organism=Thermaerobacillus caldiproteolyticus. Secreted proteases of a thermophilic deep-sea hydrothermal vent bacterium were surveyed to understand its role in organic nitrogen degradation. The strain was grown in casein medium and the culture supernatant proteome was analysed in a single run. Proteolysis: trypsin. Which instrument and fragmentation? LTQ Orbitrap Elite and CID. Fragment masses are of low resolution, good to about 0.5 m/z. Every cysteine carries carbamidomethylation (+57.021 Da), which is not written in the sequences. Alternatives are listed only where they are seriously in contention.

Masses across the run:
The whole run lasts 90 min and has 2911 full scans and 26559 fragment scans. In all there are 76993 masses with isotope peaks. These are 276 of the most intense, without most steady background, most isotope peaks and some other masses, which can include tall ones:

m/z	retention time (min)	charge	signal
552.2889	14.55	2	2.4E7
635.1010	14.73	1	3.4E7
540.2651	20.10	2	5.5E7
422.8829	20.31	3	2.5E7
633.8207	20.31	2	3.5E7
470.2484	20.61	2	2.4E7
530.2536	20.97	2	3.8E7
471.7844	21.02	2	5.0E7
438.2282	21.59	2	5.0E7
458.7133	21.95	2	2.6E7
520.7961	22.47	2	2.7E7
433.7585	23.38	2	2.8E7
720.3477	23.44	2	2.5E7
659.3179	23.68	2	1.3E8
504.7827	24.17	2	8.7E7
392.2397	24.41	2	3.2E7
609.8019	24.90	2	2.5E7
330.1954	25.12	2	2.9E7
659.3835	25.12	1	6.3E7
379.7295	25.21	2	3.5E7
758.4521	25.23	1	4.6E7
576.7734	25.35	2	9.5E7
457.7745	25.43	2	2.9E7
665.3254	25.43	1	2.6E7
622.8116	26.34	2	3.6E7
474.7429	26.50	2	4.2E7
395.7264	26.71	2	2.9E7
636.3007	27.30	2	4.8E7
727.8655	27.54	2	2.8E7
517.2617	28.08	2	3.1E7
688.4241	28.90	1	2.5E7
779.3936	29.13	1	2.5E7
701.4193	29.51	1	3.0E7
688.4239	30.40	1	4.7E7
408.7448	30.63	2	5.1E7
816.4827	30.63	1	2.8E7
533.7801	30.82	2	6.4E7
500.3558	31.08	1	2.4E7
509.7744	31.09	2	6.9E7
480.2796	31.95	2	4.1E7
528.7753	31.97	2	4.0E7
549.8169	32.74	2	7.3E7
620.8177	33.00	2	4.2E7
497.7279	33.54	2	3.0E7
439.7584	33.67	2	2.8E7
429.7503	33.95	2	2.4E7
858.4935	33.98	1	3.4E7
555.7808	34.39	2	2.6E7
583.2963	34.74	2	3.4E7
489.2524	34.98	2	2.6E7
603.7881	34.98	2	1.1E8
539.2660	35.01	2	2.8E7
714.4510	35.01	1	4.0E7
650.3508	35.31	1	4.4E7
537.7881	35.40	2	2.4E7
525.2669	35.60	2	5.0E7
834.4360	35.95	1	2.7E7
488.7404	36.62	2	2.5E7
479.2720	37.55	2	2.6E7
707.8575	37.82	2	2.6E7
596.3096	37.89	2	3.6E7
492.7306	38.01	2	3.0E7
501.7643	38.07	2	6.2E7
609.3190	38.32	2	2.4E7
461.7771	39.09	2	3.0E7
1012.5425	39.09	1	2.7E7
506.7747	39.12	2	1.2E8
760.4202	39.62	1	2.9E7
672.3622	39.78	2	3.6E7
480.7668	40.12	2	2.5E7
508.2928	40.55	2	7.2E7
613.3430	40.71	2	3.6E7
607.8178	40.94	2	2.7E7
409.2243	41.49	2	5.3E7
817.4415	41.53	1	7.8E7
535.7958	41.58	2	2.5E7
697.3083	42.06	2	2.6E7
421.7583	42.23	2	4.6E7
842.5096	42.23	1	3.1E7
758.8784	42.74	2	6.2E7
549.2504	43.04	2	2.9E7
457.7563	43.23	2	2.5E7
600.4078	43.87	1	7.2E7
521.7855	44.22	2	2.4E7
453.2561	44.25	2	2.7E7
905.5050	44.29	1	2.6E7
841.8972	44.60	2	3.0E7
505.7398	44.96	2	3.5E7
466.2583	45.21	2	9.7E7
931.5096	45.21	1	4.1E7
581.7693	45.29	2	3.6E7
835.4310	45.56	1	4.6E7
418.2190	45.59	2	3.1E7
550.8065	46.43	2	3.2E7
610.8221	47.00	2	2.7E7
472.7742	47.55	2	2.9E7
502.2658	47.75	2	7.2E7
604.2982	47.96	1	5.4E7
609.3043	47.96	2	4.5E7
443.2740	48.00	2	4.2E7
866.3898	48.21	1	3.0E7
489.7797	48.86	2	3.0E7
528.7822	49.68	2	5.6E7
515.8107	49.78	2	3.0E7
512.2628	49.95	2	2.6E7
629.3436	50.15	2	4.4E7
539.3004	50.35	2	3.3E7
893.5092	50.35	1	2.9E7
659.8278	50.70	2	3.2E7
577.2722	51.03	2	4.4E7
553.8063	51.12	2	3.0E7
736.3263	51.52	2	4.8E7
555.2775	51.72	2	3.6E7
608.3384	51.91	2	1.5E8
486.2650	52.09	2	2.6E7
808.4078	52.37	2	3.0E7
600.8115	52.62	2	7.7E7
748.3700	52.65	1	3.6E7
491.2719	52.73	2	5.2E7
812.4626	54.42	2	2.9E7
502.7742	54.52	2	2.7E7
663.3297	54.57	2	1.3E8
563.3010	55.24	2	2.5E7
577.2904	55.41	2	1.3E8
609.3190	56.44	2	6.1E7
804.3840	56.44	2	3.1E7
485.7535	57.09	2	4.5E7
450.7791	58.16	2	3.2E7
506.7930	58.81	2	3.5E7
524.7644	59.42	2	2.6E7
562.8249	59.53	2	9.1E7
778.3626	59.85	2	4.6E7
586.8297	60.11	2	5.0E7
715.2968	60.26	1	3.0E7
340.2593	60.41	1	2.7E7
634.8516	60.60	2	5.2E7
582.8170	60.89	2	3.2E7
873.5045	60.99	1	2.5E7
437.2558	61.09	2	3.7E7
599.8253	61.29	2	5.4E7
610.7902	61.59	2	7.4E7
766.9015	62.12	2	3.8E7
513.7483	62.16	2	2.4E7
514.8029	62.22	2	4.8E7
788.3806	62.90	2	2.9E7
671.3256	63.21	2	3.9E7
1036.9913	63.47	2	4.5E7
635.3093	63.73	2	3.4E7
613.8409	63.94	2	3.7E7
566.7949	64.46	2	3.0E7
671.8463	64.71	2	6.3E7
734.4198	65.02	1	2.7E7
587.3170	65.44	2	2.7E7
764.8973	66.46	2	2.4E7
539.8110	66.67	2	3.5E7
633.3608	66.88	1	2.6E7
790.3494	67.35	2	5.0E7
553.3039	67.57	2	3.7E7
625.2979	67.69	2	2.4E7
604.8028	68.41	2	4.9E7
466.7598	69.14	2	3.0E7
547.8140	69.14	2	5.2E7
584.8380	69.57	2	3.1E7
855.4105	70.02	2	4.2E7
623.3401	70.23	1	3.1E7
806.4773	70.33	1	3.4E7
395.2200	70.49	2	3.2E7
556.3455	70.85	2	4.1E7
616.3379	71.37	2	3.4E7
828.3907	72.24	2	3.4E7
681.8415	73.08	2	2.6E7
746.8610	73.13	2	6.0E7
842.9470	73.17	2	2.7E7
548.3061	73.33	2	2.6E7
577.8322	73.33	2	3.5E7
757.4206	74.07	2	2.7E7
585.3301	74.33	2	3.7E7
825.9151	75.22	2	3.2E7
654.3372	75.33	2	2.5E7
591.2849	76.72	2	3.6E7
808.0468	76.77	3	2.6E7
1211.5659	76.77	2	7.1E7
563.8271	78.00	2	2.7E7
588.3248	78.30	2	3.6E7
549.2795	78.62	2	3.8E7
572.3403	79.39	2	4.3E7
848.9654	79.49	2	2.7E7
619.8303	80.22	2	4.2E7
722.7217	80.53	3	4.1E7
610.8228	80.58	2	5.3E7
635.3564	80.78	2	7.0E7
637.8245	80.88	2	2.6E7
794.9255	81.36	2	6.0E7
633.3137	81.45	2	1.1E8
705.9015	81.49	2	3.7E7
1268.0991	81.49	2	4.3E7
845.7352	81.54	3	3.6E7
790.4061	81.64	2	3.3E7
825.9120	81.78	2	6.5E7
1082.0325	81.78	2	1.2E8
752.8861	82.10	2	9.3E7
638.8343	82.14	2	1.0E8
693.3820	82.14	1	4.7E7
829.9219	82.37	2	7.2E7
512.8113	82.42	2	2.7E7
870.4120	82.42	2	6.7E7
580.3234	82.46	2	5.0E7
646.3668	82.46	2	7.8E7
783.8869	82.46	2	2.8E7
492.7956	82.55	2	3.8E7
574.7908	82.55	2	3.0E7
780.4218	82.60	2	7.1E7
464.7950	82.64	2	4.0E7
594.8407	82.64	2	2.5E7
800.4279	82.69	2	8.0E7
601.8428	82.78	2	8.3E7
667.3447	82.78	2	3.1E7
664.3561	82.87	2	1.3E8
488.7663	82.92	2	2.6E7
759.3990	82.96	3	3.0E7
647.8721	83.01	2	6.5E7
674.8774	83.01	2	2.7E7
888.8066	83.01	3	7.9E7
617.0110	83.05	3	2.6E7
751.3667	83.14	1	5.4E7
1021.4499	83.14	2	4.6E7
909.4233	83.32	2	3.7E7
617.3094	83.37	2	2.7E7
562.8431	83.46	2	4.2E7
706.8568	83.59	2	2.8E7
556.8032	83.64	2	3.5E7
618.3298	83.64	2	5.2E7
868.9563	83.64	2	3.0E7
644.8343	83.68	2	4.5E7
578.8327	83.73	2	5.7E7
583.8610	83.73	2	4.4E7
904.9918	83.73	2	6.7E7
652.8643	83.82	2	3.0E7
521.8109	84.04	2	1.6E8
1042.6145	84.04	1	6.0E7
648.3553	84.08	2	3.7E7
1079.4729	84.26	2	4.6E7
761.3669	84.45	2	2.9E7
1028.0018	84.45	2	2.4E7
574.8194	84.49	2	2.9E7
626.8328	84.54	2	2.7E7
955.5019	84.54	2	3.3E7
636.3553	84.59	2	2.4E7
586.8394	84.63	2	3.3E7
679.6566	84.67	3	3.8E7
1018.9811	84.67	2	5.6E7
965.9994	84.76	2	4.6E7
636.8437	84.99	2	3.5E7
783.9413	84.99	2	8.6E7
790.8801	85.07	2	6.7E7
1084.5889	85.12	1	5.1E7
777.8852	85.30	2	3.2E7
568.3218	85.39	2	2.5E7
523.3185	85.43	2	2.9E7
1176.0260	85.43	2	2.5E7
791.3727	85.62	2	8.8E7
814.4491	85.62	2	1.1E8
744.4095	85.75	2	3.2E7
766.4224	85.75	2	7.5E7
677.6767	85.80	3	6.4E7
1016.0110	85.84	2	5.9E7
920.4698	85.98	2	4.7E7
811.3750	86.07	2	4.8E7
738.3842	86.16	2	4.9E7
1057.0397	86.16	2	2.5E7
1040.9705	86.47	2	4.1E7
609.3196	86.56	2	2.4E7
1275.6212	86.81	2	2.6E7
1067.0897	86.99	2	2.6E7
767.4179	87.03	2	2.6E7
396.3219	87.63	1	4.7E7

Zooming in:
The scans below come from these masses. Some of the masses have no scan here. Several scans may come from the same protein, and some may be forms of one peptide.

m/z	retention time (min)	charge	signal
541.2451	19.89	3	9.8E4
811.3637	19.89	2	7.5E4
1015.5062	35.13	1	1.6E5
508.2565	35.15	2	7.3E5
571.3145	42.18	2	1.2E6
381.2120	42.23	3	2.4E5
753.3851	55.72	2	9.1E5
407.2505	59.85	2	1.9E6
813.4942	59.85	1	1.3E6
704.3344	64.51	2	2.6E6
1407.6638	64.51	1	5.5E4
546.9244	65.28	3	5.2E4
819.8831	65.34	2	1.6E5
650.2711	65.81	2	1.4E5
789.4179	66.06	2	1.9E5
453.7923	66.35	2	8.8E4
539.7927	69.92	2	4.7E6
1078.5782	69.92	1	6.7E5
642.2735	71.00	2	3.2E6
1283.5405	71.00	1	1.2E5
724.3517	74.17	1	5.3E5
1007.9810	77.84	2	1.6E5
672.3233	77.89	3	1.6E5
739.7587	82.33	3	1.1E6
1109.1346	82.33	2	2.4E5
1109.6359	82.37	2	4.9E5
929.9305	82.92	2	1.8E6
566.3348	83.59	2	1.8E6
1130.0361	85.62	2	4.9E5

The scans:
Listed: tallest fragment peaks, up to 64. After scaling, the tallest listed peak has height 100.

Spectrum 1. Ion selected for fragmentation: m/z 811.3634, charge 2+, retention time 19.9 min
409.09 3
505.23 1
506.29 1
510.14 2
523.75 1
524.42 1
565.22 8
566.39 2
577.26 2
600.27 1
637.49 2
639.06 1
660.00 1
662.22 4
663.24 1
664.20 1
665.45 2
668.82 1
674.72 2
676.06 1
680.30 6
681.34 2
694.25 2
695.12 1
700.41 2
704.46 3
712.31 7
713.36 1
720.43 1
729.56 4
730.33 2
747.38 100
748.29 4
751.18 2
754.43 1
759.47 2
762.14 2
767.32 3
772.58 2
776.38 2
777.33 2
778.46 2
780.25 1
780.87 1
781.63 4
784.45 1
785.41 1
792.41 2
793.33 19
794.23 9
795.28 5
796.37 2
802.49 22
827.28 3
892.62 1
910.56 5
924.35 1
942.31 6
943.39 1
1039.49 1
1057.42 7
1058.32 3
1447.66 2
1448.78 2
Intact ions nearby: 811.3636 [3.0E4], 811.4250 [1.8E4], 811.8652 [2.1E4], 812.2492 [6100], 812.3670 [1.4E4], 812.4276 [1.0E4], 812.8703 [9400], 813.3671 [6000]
Fragment ions:
y3+ 409.09
y4+ 565.22
y5+ 680.30
y6+ 795.28
y12++ 704.46
b7+ 712.31
b8+ 827.28
b9+ 942.31
b10+ 1057.42
y5-H2O+ 662.22
y6-H2O+ 777.33
p-H2O++ 802.49
y4+ 13C 566.39
y5+ 13C 681.34
b7+ 13C 713.36
y6+ 13C 796.37
b9+ 13C 943.39
b10+ 13C 1058.32
Ranked matches:
1. LTAHSSDDDDRAYR 0.99
Source protein: 2-oxoisovalerate dehydrogenase subunit alpha (HNR31_000137, A0A7W0BXB0, Thermaerobacillus caldiproteolyticus)

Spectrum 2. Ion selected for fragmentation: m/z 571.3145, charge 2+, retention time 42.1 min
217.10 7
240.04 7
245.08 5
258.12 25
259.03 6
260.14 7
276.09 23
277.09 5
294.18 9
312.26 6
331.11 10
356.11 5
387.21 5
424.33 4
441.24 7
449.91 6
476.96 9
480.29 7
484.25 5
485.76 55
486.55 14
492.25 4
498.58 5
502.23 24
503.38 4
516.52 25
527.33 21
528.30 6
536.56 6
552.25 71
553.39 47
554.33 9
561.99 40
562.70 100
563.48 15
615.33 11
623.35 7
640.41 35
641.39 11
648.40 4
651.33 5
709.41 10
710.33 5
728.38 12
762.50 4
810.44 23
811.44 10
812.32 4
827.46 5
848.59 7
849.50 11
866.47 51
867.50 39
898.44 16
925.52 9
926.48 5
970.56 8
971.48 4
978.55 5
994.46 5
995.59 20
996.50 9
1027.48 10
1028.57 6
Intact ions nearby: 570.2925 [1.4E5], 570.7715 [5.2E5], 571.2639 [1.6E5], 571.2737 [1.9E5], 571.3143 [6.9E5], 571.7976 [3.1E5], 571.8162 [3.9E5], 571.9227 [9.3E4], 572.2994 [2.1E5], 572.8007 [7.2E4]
Fragment ions:
y2+ 276.09
y4+ 502.23
y5+ 615.33
b4+ 527.33
b5+ 640.41
b7+ 866.47
y2-H2O+ 258.12
y3-H2O+ 387.21
y4-H2O+ 484.25
b5-NH3+ 623.35
b7-H2O+ 848.59
b7-NH3+ 849.50
b8-NH3+ 978.55
a6+ 709.41
b8+ or y8-H2O+ 995.59
p-H2O++ 562.70
y4+ 13C 503.38
b4+ 13C 528.30
b5+ 13C 641.39
Ranked matches:
1. QRLELPEEK 0.95
Source protein: Beta-ketoacyl-[acyl-carrier-protein] synthase III (fabH, A0A7V9Z6G1, Thermaerobacillus caldiproteolyticus)

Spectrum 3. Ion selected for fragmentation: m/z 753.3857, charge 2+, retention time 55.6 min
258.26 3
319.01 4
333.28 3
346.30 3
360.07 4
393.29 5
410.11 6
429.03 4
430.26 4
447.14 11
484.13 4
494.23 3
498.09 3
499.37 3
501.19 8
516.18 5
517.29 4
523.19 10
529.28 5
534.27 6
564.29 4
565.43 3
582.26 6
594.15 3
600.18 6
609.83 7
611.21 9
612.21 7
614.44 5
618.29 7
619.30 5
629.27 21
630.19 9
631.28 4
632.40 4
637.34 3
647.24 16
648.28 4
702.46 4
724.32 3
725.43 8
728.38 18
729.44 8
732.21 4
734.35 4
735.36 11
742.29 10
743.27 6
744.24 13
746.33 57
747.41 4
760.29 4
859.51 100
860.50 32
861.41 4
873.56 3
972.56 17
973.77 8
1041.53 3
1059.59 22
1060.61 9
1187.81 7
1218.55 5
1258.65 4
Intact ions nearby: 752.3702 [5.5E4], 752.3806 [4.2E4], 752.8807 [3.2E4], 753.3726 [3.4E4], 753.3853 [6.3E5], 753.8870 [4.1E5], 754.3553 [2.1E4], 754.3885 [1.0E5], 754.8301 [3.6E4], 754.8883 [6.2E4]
Fragment ions:
y4+ 346.30
y8+ 746.33
y9+ 859.51
y10+ 972.56
y13+ 1258.65
b3+ 319.01
b5+ 534.27
b6+ 647.24
b7+ 760.29
y7-NH3+ 632.40
y8-H2O+ 728.38
b5-H2O+ 516.18
b6-H2O+ 629.27
b7-H2O+ 742.29
b4+ or y5+ 447.14
y11+ or b10+ 1059.59
p-H2O++ 744.24
b6+ 13C 648.28
y8+ 13C 747.41
y9+ 13C 860.50
Ranked matches:
1. SCAQSIIPTTTGAAK 0.99
Source protein: Glyceraldehyde-3-phosphate dehydrogenase (HNR31_000527, A0A7W0BXN5, Thermaerobacillus caldiproteolyticus)

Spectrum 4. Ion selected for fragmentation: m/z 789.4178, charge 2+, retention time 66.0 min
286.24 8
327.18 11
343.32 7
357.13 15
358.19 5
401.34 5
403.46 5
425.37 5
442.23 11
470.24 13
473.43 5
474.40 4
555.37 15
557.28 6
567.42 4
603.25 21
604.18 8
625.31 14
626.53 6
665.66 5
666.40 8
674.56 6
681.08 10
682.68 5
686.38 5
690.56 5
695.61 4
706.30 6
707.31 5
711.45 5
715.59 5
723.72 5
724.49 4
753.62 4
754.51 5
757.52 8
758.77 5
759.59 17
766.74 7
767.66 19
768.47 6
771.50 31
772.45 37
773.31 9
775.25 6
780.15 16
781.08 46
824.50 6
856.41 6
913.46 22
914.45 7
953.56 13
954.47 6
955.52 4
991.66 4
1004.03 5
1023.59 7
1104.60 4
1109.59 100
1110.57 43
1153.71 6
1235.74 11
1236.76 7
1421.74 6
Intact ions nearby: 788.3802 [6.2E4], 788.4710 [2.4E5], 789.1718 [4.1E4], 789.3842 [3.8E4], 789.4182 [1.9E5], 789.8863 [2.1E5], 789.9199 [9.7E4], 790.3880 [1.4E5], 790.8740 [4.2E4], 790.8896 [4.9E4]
Fragment ions:
y5+ 625.31
y6+ 754.51
y11+ 1235.74
y13+ 1421.74
b3+ 343.32
b7+ 711.45
b8+ 824.50
b9+ 953.56
b11+ 1153.71
p-H2O++ 780.15
b9+ 13C 954.47
y11+ 13C 1236.76
Ranked matches:
1. RGEGPTLIETVSYR 0.99
Source protein: 2-oxoisovalerate dehydrogenase subunit alpha (HNR31_000137, A0A7W0BXB0, Thermaerobacillus caldiproteolyticus)

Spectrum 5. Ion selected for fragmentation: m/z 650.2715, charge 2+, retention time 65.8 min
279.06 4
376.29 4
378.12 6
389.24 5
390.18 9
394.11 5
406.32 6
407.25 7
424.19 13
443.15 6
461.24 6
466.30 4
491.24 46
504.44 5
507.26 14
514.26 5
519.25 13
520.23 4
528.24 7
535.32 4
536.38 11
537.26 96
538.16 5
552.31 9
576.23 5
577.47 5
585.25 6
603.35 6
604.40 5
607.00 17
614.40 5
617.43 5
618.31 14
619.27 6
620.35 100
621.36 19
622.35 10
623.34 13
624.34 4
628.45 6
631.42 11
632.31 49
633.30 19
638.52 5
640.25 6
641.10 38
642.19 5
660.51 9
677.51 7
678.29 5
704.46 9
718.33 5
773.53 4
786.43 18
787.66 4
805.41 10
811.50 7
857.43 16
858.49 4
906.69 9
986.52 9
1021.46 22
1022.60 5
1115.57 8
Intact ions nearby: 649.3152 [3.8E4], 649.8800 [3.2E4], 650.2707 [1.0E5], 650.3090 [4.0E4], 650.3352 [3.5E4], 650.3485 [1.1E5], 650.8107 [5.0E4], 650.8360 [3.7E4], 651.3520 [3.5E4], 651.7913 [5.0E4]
Fragment ions:
y4+ 603.35
y5+ 718.33
y6+ 805.41
y7+ 906.69
y8+ 1021.46
b2+ 279.06
b3+ 394.11
y4-H2O+ 585.25
p-H2O++ 641.10
y8+ 13C 1022.60
Ranked matches:
1. M(ox)MDTSDEWIR 0.75
2. MM(ox)DTSDEWIR 0.15
The site of the modification is ambiguous.
Source protein: Beta-ketoacyl-[acyl-carrier-protein] synthase III (fabH, A0A7V9Z6G1, Thermaerobacillus caldiproteolyticus)

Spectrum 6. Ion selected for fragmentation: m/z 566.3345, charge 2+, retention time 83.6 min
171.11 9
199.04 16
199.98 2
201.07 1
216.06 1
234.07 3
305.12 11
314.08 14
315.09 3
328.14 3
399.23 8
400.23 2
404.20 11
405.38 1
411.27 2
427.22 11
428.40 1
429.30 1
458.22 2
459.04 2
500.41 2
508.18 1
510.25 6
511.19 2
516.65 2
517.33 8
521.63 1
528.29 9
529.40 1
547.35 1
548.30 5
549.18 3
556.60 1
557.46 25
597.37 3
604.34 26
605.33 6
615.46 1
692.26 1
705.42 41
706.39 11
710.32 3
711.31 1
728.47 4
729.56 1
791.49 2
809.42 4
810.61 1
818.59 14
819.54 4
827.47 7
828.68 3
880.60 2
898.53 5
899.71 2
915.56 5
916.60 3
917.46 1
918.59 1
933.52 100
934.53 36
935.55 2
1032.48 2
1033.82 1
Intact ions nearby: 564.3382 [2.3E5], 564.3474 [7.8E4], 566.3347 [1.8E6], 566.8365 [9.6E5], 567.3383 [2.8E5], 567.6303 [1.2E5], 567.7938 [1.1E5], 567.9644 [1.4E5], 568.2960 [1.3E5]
Fragment ions:
y2+ 234.07
y3+ 305.12
y4+ 404.20
y5+ 517.33
y6+ 604.34
y7+ 705.42
y8+ 818.59
y9+ 933.52
y10+ 1032.48
b2+ 199.04
b3+ 314.08
b4+ 427.22
b5+ 528.29
b7+ 728.47
b8+ 827.47
b9+ 898.53
y9-H2O+ 915.56
b5-H2O+ 510.25
b6-H2O+ 597.37
b7-H2O+ 710.32
b8-H2O+ 809.42
a2+ 171.11
a4+ 399.23
p-H2O++ 557.46
y4+ 13C 405.38
b4+ 13C 428.40
b5-H2O+ 13C 511.19
b5+ 13C 529.40
y6+ 13C 605.33
y7+ 13C 706.39
b7-H2O+ 13C 711.31
b7+ 13C 729.56
b8-H2O+ 13C 810.61
y8+ 13C 819.54
b9+ 13C 899.71
y9-H2O+ 13C 916.60
y9+ 13C 934.53
Ranked matches:
1. VVDLTSLVASK 0.99
Source protein: Glyceraldehyde-3-phosphate dehydrogenase (HNR31_000527, A0A7W0BXN5, Thermaerobacillus caldiproteolyticus)

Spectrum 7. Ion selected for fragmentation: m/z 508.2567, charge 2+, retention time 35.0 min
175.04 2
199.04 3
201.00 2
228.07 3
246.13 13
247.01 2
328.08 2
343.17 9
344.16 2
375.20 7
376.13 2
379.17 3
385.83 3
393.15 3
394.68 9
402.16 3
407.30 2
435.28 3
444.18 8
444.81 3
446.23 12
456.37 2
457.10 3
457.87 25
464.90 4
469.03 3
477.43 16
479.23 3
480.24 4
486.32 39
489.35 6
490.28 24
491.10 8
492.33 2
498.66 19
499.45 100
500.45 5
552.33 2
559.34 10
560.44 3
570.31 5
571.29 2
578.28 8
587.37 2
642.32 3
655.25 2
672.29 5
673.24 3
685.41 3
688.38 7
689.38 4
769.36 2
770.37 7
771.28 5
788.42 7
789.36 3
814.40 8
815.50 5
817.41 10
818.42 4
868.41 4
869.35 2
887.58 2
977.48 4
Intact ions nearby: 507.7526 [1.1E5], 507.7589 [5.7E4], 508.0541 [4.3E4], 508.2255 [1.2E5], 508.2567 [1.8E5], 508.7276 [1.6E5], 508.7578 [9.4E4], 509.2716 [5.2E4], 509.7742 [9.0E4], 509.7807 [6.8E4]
Fragment ions:
y1+ 175.04
y2+ 246.13
y3+ 375.20
y4+ 446.23
y5+ 559.34
y6+ 688.38
y7+ 817.41
y8++ 457.87
b2+ 199.04
b3+ 328.08
b4+ 457.10
b5+ 570.31
b7+ 770.37
b5-H2O+ 552.33
p-H2O++ 499.45
y3+ 13C 376.13
y5+ 13C 560.44
b5+ 13C 571.29
y6+ 13C 689.38
y7+ 13C 818.42
Ranked matches:
1. TPEELAEAR 0.99
Source protein: 2-oxoisovalerate dehydrogenase subunit alpha (HNR31_000137, A0A7W0BXB0, Thermaerobacillus caldiproteolyticus)

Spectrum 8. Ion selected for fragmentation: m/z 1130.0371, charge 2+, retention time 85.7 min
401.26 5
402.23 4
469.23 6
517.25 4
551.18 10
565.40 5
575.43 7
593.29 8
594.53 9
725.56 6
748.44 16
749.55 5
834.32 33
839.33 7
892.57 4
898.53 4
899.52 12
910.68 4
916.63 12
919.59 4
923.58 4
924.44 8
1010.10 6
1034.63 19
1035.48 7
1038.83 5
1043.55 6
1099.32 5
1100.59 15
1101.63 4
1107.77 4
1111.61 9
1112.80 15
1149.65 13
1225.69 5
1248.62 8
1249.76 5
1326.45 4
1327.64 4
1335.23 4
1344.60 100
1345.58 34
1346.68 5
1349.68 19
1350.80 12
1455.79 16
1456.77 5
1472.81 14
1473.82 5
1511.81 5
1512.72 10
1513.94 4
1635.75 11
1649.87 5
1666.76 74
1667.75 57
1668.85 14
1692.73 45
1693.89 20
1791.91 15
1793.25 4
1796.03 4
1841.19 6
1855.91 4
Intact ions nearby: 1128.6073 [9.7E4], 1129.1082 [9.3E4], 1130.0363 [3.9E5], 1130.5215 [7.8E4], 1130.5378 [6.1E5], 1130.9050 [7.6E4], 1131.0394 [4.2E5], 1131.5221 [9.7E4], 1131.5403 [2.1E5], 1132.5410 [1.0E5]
Fragment ions:
y6+ 748.44
y9+ 1034.63
y10+ 1149.65
y11+ 1248.62
y12+ 1349.68
y13+ 1512.72
y15+ 1666.76
y15++ 834.32
y16++ 899.52
b6+ 593.29
b12+ 1225.69
b15+ 1511.81
y15-NH3+ 1649.87
a6+ 565.40
y6+ 13C 749.55
y9+ 13C 1035.48
y11+ 13C 1249.76
y12+ 13C 1350.80
y15+ 13C 1667.75
Ranked matches:
1. AIGYGMPGYTVDGNDPLEVYK 0.90
Source protein: 2-oxoisovalerate dehydrogenase subunit alpha (HNR31_000137, A0A7W0BXB0, Thermaerobacillus caldiproteolyticus)

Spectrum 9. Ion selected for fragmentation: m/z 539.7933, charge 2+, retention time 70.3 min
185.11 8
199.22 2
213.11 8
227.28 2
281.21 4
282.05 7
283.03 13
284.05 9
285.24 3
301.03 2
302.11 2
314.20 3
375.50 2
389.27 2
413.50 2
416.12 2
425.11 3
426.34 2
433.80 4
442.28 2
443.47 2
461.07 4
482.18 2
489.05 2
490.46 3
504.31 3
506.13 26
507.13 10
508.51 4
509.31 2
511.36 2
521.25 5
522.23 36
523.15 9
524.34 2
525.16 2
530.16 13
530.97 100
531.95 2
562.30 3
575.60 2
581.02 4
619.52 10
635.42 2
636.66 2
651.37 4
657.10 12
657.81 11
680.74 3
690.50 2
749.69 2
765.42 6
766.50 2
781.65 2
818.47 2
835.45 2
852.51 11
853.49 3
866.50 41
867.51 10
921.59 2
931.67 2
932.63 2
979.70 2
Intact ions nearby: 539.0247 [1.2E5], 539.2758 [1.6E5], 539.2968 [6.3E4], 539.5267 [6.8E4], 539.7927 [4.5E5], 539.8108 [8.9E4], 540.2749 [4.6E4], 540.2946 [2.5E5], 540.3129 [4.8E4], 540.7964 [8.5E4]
Fragment ions:
y4+ 504.31
y5+ 651.37
y6+ 765.42
y7+ 866.50
y7++ 433.80
y8++ 490.46
b2+ 213.11
b3+ 314.20
a2+ 185.11
p-H2O++ 530.97
y6+ 13C 766.50
y7+ 13C 867.51
Ranked matches:
1. VLTNFDLEK 0.99
Source protein: Beta-ketoacyl-[acyl-carrier-protein] synthase III (fabH, A0A7V9Z6G1, Thermaerobacillus caldiproteolyticus)

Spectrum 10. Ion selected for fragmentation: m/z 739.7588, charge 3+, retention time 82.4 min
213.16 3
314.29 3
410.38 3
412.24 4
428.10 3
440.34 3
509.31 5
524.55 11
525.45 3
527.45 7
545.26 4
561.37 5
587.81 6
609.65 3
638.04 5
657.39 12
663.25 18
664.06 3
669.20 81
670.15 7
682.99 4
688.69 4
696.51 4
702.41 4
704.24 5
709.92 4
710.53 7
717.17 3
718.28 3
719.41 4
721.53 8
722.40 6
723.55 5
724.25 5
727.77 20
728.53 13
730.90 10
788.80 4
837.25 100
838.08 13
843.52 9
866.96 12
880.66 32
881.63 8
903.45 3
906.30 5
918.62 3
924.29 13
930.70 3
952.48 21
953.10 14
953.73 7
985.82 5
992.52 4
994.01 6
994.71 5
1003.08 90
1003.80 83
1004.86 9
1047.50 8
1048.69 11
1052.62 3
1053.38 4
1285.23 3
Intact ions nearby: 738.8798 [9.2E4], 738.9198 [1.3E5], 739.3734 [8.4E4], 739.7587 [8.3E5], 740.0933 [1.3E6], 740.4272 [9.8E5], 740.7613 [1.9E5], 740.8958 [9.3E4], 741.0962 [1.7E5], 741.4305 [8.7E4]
Fragment ions:
y11+ 1047.50
y11++ 524.55
y13++ 638.04
y14++ 688.69
y17++ 837.25
y18++ 880.66
y19++ 924.29
y20++ 952.48
y21++ 1003.08
y21+++ 669.20
y22++ 1052.62
b2+ 213.16
b3+ 314.29
b6+ 545.26
y21-H2O+++ 663.25
b5-H2O+ 440.34
Ranked matches:
1. IVTGSSPVTTQVPHAVGIALAAK 0.99
Source protein: 2-oxoisovalerate dehydrogenase subunit alpha (HNR31_000137, A0A7W0BXB0, Thermaerobacillus caldiproteolyticus)

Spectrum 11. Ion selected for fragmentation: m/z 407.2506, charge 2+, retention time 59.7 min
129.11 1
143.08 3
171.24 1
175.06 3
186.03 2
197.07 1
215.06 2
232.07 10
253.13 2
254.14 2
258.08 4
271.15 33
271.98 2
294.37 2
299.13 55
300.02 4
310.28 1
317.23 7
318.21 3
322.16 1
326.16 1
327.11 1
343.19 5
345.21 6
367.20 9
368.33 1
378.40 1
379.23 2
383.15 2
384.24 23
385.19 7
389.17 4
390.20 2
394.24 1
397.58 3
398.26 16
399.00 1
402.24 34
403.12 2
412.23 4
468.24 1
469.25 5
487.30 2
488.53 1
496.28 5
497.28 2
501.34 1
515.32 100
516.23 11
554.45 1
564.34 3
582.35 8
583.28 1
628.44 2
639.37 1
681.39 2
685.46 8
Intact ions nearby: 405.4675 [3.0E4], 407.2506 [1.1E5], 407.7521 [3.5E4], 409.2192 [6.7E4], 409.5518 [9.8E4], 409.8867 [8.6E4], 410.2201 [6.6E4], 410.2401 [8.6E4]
Fragment ions:
y1+ 175.06
y2+ 232.07
y3+ 345.21
y4+ 402.24
y5+ 515.32
y5++ 258.08
y7+ 685.46
y7++ 343.19
b3+ 186.03
b4+ 299.13
b5+ 412.23
b6+ 469.25
b7+ 582.35
y2-NH3+ 215.06
b7-H2O+ 564.34
a4+ 271.15
a5+ or y4-H2O+ 384.24
p-H2O++ 398.26
y4+ 13C 403.12
y5+ 13C 516.23
b7+ 13C 583.28
Ranked matches:
1. GAGIIGIGR 0.99
Source protein: Beta-ketoacyl-[acyl-carrier-protein] synthase III (fabH, A0A7V9Z6G1, Thermaerobacillus caldiproteolyticus)

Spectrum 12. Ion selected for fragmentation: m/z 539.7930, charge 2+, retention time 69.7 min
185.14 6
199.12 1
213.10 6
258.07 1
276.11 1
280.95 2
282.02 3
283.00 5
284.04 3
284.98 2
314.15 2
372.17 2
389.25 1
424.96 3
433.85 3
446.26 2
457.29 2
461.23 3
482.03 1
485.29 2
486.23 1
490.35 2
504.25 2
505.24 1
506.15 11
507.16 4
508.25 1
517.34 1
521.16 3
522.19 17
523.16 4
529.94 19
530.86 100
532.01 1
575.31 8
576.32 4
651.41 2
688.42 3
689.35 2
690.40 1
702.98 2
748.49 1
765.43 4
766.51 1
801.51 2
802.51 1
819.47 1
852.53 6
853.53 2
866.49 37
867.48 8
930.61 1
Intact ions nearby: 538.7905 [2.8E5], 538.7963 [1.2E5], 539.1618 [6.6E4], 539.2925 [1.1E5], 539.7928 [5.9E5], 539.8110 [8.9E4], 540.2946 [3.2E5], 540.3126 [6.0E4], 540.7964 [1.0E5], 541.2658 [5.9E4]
The same precursor as scan 9. Shared peaks include scan 9's b2+, y4+, y5+, y6+, y7+ and y7++.
Fragment ions:
y4+ 504.25
y5+ 651.41
y6+ 765.43
y7+ 866.49
y7++ 433.85
b2+ 213.10
b5+ 575.31
a2+ 185.14
p-H2O++ 530.86
b5+ 13C 576.32
y6+ 13C 766.51
y7+ 13C 867.48
Ranked matches:
1. VLTNFDLEK 0.99
Source protein: Beta-ketoacyl-[acyl-carrier-protein] synthase III (fabH, A0A7V9Z6G1, Thermaerobacillus caldiproteolyticus)

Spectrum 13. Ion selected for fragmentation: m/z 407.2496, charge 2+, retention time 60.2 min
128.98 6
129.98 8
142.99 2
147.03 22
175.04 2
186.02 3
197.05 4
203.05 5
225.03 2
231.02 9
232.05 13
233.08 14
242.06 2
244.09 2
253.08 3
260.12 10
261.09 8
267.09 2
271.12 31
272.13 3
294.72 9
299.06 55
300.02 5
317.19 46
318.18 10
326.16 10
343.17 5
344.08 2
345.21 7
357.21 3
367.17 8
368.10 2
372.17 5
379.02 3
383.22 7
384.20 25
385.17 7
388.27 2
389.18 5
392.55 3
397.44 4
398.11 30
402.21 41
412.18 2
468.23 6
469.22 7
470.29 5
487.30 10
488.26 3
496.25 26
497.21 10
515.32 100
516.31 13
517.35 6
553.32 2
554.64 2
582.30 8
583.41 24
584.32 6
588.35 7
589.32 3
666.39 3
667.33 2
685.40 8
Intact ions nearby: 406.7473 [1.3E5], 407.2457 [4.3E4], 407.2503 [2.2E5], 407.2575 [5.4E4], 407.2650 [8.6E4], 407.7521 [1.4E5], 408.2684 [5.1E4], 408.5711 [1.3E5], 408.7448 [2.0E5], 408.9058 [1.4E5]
Same precursor as scan 11. The peaks in common include scan 11's b6+, b7+, y1+, y2+, y3+, y4+, y5+ and y7+.
Fragment ions:
y1+ 175.04
y2+ 232.05
y3+ 345.21
y4+ 402.21
y5+ 515.32
y7+ 685.40
b2+ 128.98
b3+ 186.02
b4+ 299.06
b5+ 412.18
b6+ 469.22
b7+ 582.30
a5+ or y4-H2O+ 384.20
p-H2O++ 398.11
y5+ 13C 516.31
Ranked matches:
1. GAGIIGIGR 0.99
Source protein: Beta-ketoacyl-[acyl-carrier-protein] synthase III (fabH, A0A7V9Z6G1, Thermaerobacillus caldiproteolyticus)

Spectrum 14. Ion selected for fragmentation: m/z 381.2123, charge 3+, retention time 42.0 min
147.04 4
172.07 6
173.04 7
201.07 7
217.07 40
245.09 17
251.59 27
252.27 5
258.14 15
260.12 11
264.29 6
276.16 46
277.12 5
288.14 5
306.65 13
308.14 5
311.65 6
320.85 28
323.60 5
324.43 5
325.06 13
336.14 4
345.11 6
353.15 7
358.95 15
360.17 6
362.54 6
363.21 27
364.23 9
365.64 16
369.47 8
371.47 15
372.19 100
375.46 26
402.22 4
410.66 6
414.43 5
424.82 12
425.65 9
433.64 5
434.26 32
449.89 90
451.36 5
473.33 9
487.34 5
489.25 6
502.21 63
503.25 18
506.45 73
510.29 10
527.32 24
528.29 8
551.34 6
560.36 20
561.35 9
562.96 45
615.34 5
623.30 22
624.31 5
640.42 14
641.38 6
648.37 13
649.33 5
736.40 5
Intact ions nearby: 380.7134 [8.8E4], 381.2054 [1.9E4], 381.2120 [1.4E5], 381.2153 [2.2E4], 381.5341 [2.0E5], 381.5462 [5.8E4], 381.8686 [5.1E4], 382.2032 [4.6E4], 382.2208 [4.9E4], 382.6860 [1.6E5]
The same neutral mass as scan 2, in a different charge state and at about the same time. The peaks in common include scan 2's b4+, b5+, y2+, y4+ and y5+.
Fragment ions:
y1+ 147.04
y2+ 276.16
y4+ 502.21
y4++ 251.59
y5+ 615.34
y5++ 308.14
b4+ 527.32
b4++ 264.29
b5+ 640.42
b5++ 320.85
b6++ 369.47
y2-H2O+ 258.14
b7-H2O++ 424.82
p-H2O+++ 375.46
y4+ 13C 503.25
b4+ 13C 528.29
b5+ 13C 641.38
Ranked matches:
1. QRLELPEEK 0.99
Source protein: Beta-ketoacyl-[acyl-carrier-protein] synthase III (fabH, A0A7V9Z6G1, Thermaerobacillus caldiproteolyticus)

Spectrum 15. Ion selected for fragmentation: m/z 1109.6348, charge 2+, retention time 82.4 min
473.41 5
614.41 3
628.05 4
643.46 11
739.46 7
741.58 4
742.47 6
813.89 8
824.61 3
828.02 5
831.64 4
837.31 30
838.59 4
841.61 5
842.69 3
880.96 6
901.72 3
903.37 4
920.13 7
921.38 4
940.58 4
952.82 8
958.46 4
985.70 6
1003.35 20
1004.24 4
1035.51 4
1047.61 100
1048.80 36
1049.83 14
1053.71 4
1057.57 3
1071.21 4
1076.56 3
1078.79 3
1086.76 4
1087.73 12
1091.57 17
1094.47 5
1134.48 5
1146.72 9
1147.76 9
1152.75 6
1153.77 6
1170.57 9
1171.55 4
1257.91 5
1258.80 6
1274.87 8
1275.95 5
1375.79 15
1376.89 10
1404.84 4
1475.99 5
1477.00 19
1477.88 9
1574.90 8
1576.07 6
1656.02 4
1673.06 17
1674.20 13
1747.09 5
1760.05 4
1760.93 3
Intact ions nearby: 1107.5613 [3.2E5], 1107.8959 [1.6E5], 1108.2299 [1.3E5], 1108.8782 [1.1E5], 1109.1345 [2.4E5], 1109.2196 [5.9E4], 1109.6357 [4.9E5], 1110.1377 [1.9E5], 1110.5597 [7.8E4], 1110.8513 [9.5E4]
Fragment ions:
y5+ 473.41
y7+ 643.46
y8+ 742.47
y11+ 1047.61
y12+ 1146.72
y13+ 1274.87
y14+ 1375.79
y15+ 1477.00
y17+ 1673.06
y17++ 837.31
y18+ 1760.05
y20++ 952.82
y21++ 1003.35
b8+ 741.58
b12+ 1170.57
b14+ 1404.84
b15+ 1475.99
b16+ 1574.90
y13-NH3+ 1257.91
y17-NH3+ 1656.02
b9-H2O+ 824.61
b11-H2O+ 1053.71
b12-H2O+ 1152.75
a7+ 614.41
y11+ 13C 1048.80
b12+ 13C 1171.55
y13+ 13C 1275.95
y14+ 13C 1376.89
y15+ 13C 1477.88
y17+ 13C 1674.20
y18+ 13C 1760.93
Ranked matches:
1. IVTGSSPVTTQVPHAVGIALAAK isolated at M+1 0.99
Source protein: 2-oxoisovalerate dehydrogenase subunit alpha (HNR31_000137, A0A7W0BXB0, Thermaerobacillus caldiproteolyticus)

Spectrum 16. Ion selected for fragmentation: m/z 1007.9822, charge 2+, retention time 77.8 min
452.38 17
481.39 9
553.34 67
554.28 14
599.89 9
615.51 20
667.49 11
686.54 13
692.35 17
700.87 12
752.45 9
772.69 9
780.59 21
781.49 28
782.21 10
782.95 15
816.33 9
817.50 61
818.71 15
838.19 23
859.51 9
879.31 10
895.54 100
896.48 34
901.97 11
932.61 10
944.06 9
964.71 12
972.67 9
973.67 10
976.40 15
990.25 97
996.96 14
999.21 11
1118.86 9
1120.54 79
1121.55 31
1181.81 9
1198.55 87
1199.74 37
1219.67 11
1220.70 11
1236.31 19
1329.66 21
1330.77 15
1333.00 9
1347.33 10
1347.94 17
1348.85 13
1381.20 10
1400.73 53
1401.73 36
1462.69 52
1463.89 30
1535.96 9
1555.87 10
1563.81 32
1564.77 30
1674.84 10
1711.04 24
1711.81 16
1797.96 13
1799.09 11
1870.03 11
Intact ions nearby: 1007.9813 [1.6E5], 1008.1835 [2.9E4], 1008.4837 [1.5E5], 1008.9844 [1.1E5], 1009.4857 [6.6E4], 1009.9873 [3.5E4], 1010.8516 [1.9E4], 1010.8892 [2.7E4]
Fragment ions:
y4+ 452.38
y5+ 615.51
y6+ 686.54
y7+ 817.50
y8+ 932.61
y10+ 1120.54
y13+ 1462.69
y15+ 1674.84
y15++ 838.19
b5+ 553.34
b6+ 667.49
b7+ 780.59
b8+ 895.54
b11+ 1198.55
b11++ 599.89
b12+ 1329.66
b13+ 1400.73
b13++ 700.87
b14+ 1563.81
b16+ 1797.96
a7+ 752.45
p-H2O++ 999.21
b5+ 13C 554.28
b8+ 13C 896.48
y10+ 13C 1121.55
b11+ 13C 1199.74
b12+ 13C 1330.77
b13+ 13C 1401.73
y13+ 13C 1463.89
b14+ 13C 1564.77
b16+ 13C 1799.09
Ranked matches:
1. RIAPDNIDTSDMAYFSAK 0.99
Source protein: Beta-ketoacyl-[acyl-carrier-protein] synthase III (fabH, A0A7V9Z6G1, Thermaerobacillus caldiproteolyticus)

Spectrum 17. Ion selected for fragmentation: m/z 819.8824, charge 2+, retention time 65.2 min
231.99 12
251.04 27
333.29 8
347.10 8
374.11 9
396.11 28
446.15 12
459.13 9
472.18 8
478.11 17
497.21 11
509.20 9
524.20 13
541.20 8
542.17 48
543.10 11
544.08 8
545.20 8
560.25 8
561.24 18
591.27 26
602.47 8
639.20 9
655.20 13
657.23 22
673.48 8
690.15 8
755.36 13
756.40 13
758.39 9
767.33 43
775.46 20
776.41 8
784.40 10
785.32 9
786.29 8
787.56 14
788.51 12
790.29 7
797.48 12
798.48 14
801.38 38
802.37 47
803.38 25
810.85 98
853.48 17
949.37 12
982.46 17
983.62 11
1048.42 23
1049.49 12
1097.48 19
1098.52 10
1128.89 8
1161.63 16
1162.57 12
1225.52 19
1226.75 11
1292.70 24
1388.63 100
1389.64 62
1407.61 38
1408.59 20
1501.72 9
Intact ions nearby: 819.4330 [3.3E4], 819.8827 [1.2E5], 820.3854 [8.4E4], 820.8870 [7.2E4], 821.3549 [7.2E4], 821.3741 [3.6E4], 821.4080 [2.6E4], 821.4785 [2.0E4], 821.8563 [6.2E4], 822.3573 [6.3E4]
Fragment ions:
y2+ 231.99
y3+ 347.10
y4+ 478.11
y5+ 591.27
y7+ 853.48
y8+ 982.46
y9+ 1097.48
y10+ 1225.52
y11+ 1388.63
y12+ 1501.72
b2+ 251.04
b4+ 542.17
b5+ 657.23
b6+ 786.29
b7+ 949.37
b8+ 1048.42
b9+ 1161.63
b10+ 1292.70
b11+ 1407.61
b3-H2O+ 396.11
b4-H2O+ 524.20
b5-H2O+ 639.20
p-H2O++ 810.85
b4+ 13C 543.10
y8+ 13C 983.62
b8+ 13C 1049.49
y9+ 13C 1098.52
b9+ 13C 1162.57
y11+ 13C 1389.64
b11+ 13C 1408.59
Ranked matches:
1. HLYQDEYVIMN(deam)GR 0.99
Source protein: Beta-ketoacyl-[acyl-carrier-protein] synthase III (fabH, A0A7V9Z6G1, Thermaerobacillus caldiproteolyticus)

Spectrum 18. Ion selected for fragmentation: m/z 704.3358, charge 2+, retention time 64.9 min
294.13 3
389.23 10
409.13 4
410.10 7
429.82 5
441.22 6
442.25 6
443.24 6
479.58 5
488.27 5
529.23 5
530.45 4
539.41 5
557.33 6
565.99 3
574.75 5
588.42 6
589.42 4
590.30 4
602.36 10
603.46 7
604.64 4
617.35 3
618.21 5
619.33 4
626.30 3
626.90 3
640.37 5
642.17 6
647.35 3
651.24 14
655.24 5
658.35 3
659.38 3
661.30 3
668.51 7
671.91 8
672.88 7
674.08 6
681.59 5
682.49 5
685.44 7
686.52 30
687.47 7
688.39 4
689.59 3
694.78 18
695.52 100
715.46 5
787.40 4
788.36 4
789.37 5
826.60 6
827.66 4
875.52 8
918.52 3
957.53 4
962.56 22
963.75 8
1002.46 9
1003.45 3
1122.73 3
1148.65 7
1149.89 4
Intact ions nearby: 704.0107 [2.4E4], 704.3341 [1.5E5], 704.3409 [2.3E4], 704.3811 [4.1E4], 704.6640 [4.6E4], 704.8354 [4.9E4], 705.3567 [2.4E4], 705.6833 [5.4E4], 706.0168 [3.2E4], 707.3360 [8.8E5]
Fragment ions:
y3+ 389.23
y4+ 488.27
y5+ 602.36
y6+ 715.46
y7+ 875.52
y8+ 962.56
y10+ 1148.65
y11++ 640.37
b7-H2O+ 788.36
b7-NH3+ 789.37
b9-NH3+ 1002.46
p-H2O++ 695.52
y8+ 13C 963.75
b9-NH3+ 13C 1003.45
Ranked matches:
1. QMGESCINVLEK 0.99
Source protein: Beta-ketoacyl-[acyl-carrier-protein] synthase III (fabH, A0A7V9Z6G1, Thermaerobacillus caldiproteolyticus)

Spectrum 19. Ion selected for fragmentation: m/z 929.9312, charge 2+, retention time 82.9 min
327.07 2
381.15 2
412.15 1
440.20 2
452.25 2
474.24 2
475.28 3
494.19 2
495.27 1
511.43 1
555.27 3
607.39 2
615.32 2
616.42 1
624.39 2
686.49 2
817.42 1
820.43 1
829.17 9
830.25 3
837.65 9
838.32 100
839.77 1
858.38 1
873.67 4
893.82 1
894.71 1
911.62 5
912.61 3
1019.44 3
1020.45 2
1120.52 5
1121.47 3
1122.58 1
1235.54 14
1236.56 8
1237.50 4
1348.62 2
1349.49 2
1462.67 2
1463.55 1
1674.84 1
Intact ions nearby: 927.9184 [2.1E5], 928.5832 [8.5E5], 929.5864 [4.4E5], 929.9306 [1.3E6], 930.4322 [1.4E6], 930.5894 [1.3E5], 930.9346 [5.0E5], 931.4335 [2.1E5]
Compared with scan 16, the neutral mass is about 156.10 Da lighter. Recurring here: that scan's y4+, y5+, y7+, y10+, y13+ and y15++. Shifted by that mass: scan 16's b7+ to 624.39 (b6+ here).
Fragment ions:
y4+ 452.25
y5+ 615.32
y7+ 817.42
y9+ 1019.44
y10+ 1120.52
y11+ 1235.54
y13+ 1462.67
y15++ 838.32
y16++ 873.67
b6+ 624.39
y15-H2O++ 829.17
y9+ 13C 1020.45
y10+ 13C 1121.47
y11+ 13C 1236.56
y13+ 13C 1463.55
Ranked matches:
1. IAPDNIDTSDMAYFSAK 0.99
Source protein: Beta-ketoacyl-[acyl-carrier-protein] synthase III (fabH, A0A7V9Z6G1, Thermaerobacillus caldiproteolyticus)

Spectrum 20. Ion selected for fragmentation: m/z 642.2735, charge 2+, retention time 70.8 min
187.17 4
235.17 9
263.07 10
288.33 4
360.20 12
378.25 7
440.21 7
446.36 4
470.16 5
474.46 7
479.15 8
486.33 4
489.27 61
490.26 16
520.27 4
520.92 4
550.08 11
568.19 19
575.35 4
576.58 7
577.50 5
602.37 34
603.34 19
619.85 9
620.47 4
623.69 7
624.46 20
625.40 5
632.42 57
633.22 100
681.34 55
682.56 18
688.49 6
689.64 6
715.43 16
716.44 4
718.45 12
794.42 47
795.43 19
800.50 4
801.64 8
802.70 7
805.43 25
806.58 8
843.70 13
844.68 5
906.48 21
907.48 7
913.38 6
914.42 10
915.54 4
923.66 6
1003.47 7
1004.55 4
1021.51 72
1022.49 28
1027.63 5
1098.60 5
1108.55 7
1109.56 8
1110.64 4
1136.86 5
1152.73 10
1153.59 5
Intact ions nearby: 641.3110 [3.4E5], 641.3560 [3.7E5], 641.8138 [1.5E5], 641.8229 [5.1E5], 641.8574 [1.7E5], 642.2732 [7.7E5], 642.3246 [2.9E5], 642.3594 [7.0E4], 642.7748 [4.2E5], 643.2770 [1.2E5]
Fragment ions:
y2+ 288.33
y3+ 474.46
y4+ 603.34
y5+ 718.45
y6+ 805.43
y7+ 906.48
y8+ 1021.51
y9+ 1152.73
b2+ 263.07
b3+ 378.25
b4+ 479.15
b6+ 681.34
b9+ 1109.56
y8-H2O+ 1003.47
a2+ 235.17
p-H2O++ 633.22
y6+ 13C 806.58
y7+ 13C 907.48
y8+ 13C 1022.49
b9+ 13C 1110.64
y9+ 13C 1153.59
Ranked matches:
1. MMDTSDEWIR 0.99
Source protein: Beta-ketoacyl-[acyl-carrier-protein] synthase III (fabH, A0A7V9Z6G1, Thermaerobacillus caldiproteolyticus)

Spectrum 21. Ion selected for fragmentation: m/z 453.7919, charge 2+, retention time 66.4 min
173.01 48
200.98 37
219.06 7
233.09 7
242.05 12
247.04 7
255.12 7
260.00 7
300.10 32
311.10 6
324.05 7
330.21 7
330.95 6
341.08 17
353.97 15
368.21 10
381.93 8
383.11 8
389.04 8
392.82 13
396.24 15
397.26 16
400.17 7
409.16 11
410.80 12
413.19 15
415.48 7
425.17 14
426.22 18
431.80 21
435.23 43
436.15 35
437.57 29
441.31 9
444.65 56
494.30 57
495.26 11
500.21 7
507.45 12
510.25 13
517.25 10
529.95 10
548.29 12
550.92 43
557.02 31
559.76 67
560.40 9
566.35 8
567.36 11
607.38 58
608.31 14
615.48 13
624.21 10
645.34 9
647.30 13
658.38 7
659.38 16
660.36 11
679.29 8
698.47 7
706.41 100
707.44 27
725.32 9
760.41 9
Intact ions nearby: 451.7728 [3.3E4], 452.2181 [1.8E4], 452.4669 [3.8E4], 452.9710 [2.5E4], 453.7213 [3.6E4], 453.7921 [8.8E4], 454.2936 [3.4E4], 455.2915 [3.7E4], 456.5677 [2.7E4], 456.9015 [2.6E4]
Fragment ions:
y3+ 397.26
y4+ 494.30
y5+ 607.38
y6+ 706.41
b2+ 200.98
b3+ 300.10
b4+ 413.19
b5+ 510.25
b6+ 647.30
b7+ 760.41
a2+ 173.01
p-H2O++ 444.65
y4+ 13C 495.26
y5+ 13C 608.31
y6+ 13C 707.44
Ranked matches:
1. SLVLPHLK 0.99
Source protein: Glyceraldehyde-3-phosphate dehydrogenase (HNR31_000527, A0A7W0BXN5, Thermaerobacillus caldiproteolyticus)

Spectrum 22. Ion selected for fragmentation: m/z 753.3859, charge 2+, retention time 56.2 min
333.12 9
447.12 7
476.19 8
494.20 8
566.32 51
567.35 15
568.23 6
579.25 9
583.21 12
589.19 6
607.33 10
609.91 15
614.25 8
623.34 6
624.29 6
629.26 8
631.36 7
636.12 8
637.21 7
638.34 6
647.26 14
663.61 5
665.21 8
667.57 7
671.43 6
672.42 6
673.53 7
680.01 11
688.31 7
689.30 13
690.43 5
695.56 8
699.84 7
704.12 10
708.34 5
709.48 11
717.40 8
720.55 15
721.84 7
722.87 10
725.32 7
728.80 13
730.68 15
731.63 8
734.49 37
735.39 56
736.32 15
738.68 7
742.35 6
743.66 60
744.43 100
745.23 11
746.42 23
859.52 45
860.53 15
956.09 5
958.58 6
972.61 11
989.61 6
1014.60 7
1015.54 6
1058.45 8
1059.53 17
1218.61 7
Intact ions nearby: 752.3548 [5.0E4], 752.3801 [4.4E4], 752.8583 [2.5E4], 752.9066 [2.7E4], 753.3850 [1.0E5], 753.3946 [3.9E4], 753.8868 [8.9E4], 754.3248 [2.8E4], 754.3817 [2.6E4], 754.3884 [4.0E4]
Same precursor as scan 3. Recurring here: that scan's b6+, y8+, y9+ and y10+.
Fragment ions:
y8+ 746.42
y9+ 859.52
y10+ 972.61
b6+ 647.26
b9+ 958.58
y7-H2O+ 631.36
b6-H2O+ 629.26
b7-H2O+ 742.35
b10+ or y11+ 1059.53
p-H2O++ 744.43
y9+ 13C 860.53
Ranked matches:
1. SCAQSIIPTTTGAAK 0.99
Source protein: Glyceraldehyde-3-phosphate dehydrogenase (HNR31_000527, A0A7W0BXN5, Thermaerobacillus caldiproteolyticus)

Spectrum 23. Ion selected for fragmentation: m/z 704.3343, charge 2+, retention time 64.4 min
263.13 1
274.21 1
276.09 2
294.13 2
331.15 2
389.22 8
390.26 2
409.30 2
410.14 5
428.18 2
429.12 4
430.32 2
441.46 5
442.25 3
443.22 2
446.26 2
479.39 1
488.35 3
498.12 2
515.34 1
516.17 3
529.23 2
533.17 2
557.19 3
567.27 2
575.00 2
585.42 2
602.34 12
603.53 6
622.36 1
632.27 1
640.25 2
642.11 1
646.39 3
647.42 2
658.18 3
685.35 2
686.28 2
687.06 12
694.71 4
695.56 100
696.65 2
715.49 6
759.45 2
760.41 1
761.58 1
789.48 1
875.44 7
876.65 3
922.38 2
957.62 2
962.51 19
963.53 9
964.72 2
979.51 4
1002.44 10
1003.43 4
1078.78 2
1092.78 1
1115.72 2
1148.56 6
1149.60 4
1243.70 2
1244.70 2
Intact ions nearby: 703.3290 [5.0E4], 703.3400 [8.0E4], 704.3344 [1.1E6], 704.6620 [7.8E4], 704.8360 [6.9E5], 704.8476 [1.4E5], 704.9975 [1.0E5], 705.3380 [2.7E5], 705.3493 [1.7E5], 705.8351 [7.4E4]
The same precursor as scan 18. Recurring here: scan 18's y3+, y4+, y5+, y6+, y7+, y8+ and y10+.
Fragment ions:
y2+ 276.09
y3+ 389.22
y4+ 488.35
y5+ 602.34
y6+ 715.49
y7+ 875.44
y8+ 962.51
y10+ 1148.56
b5+ 533.17
b4-H2O+ 428.18
b4-NH3+ 429.12
b5-NH3+ 516.17
b9-NH3+ 1002.44
p-H2O++ 695.56
y3+ 13C 390.26
y5+ 13C 603.53
y8+ 13C 963.53
b9-NH3+ 13C 1003.43
y10+ 13C 1149.60
Ranked matches:
1. QMGESCINVLEK 0.99
Source protein: Beta-ketoacyl-[acyl-carrier-protein] synthase III (fabH, A0A7V9Z6G1, Thermaerobacillus caldiproteolyticus)

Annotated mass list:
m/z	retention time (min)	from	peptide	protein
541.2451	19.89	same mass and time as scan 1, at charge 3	LTAHSSDDDDRAYR	2-oxoisovalerate dehydrogenase subunit alpha (A0A7W0BXB0)
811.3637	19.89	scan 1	LTAHSSDDDDRAYR	2-oxoisovalerate dehydrogenase subunit alpha (A0A7W0BXB0)
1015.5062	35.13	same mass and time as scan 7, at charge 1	TPEELAEAR	2-oxoisovalerate dehydrogenase subunit alpha (A0A7W0BXB0)
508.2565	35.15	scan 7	TPEELAEAR	2-oxoisovalerate dehydrogenase subunit alpha (A0A7W0BXB0)
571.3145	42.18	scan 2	QRLELPEEK	fabH
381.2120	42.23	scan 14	QRLELPEEK	fabH
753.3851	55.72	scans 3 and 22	SCAQSIIPTTTGAAK	Glyceraldehyde-3-phosphate dehydrogenase (A0A7W0BXN5)
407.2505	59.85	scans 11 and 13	GAGIIGIGR	fabH
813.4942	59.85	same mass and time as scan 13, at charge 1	GAGIIGIGR	fabH
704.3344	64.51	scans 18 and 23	QMGESCINVLEK	fabH
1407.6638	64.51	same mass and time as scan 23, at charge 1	QMGESCINVLEK	fabH
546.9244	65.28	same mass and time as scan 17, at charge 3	HLYQDEYVIMN(deam)GR	fabH
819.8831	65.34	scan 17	HLYQDEYVIMN(deam)GR	fabH
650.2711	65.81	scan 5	M(ox)MDTSDEWIR (site uncertain)	fabH
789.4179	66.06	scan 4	RGEGPTLIETVSYR	2-oxoisovalerate dehydrogenase subunit alpha (A0A7W0BXB0)
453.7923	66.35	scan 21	SLVLPHLK	Glyceraldehyde-3-phosphate dehydrogenase (A0A7W0BXN5)
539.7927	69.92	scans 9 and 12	VLTNFDLEK	fabH
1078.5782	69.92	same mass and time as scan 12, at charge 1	VLTNFDLEK	fabH
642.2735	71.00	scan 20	MMDTSDEWIR	fabH
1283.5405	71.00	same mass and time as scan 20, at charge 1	MMDTSDEWIR	fabH
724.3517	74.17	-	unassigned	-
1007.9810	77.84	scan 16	RIAPDNIDTSDMAYFSAK	fabH
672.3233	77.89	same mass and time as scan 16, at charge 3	RIAPDNIDTSDMAYFSAK	fabH
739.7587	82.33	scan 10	IVTGSSPVTTQVPHAVGIALAAK	2-oxoisovalerate dehydrogenase subunit alpha (A0A7W0BXB0)
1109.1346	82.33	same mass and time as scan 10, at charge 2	IVTGSSPVTTQVPHAVGIALAAK	2-oxoisovalerate dehydrogenase subunit alpha (A0A7W0BXB0)
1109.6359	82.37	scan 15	IVTGSSPVTTQVPHAVGIALAAK isolated at M+1	2-oxoisovalerate dehydrogenase subunit alpha (A0A7W0BXB0)
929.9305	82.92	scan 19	IAPDNIDTSDMAYFSAK	fabH
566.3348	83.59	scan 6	VVDLTSLVASK	Glyceraldehyde-3-phosphate dehydrogenase (A0A7W0BXN5)
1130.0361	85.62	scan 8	AIGYGMPGYTVDGNDPLEVYK	2-oxoisovalerate dehydrogenase subunit alpha (A0A7W0BXB0)

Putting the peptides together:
- Scans 1, 4, 7, 8, 10 and 15: 5 peptides of 2-oxoisovalerate dehydrogenase subunit alpha (HNR31_000137, A0A7W0BXB0, Thermaerobacillus caldiproteolyticus). These scans cover residues 118-140, 204-224 and 235-271 of its 331 residues.
- Scans 2, 5, 9, 11, 12, 13, 14, 16, 17, 18, 19, 20 and 23: 8 peptides of Beta-ketoacyl-[acyl-carrier-protein] synthase III (fabH, A0A7V9Z6G1, Thermaerobacillus caldiproteolyticus). These scans cover residues 2-10, 16-34, 43-60, 189-201, 210-221 and 247-255 of its 310 residues.
- Scans 3, 6, 21 and 22: 3 peptides of Glyceraldehyde-3-phosphate dehydrogenase (HNR31_000527, A0A7W0BXN5, Thermaerobacillus caldiproteolyticus). These scans cover residues 200-214, 217-224 and 323-333 of its 342 residues.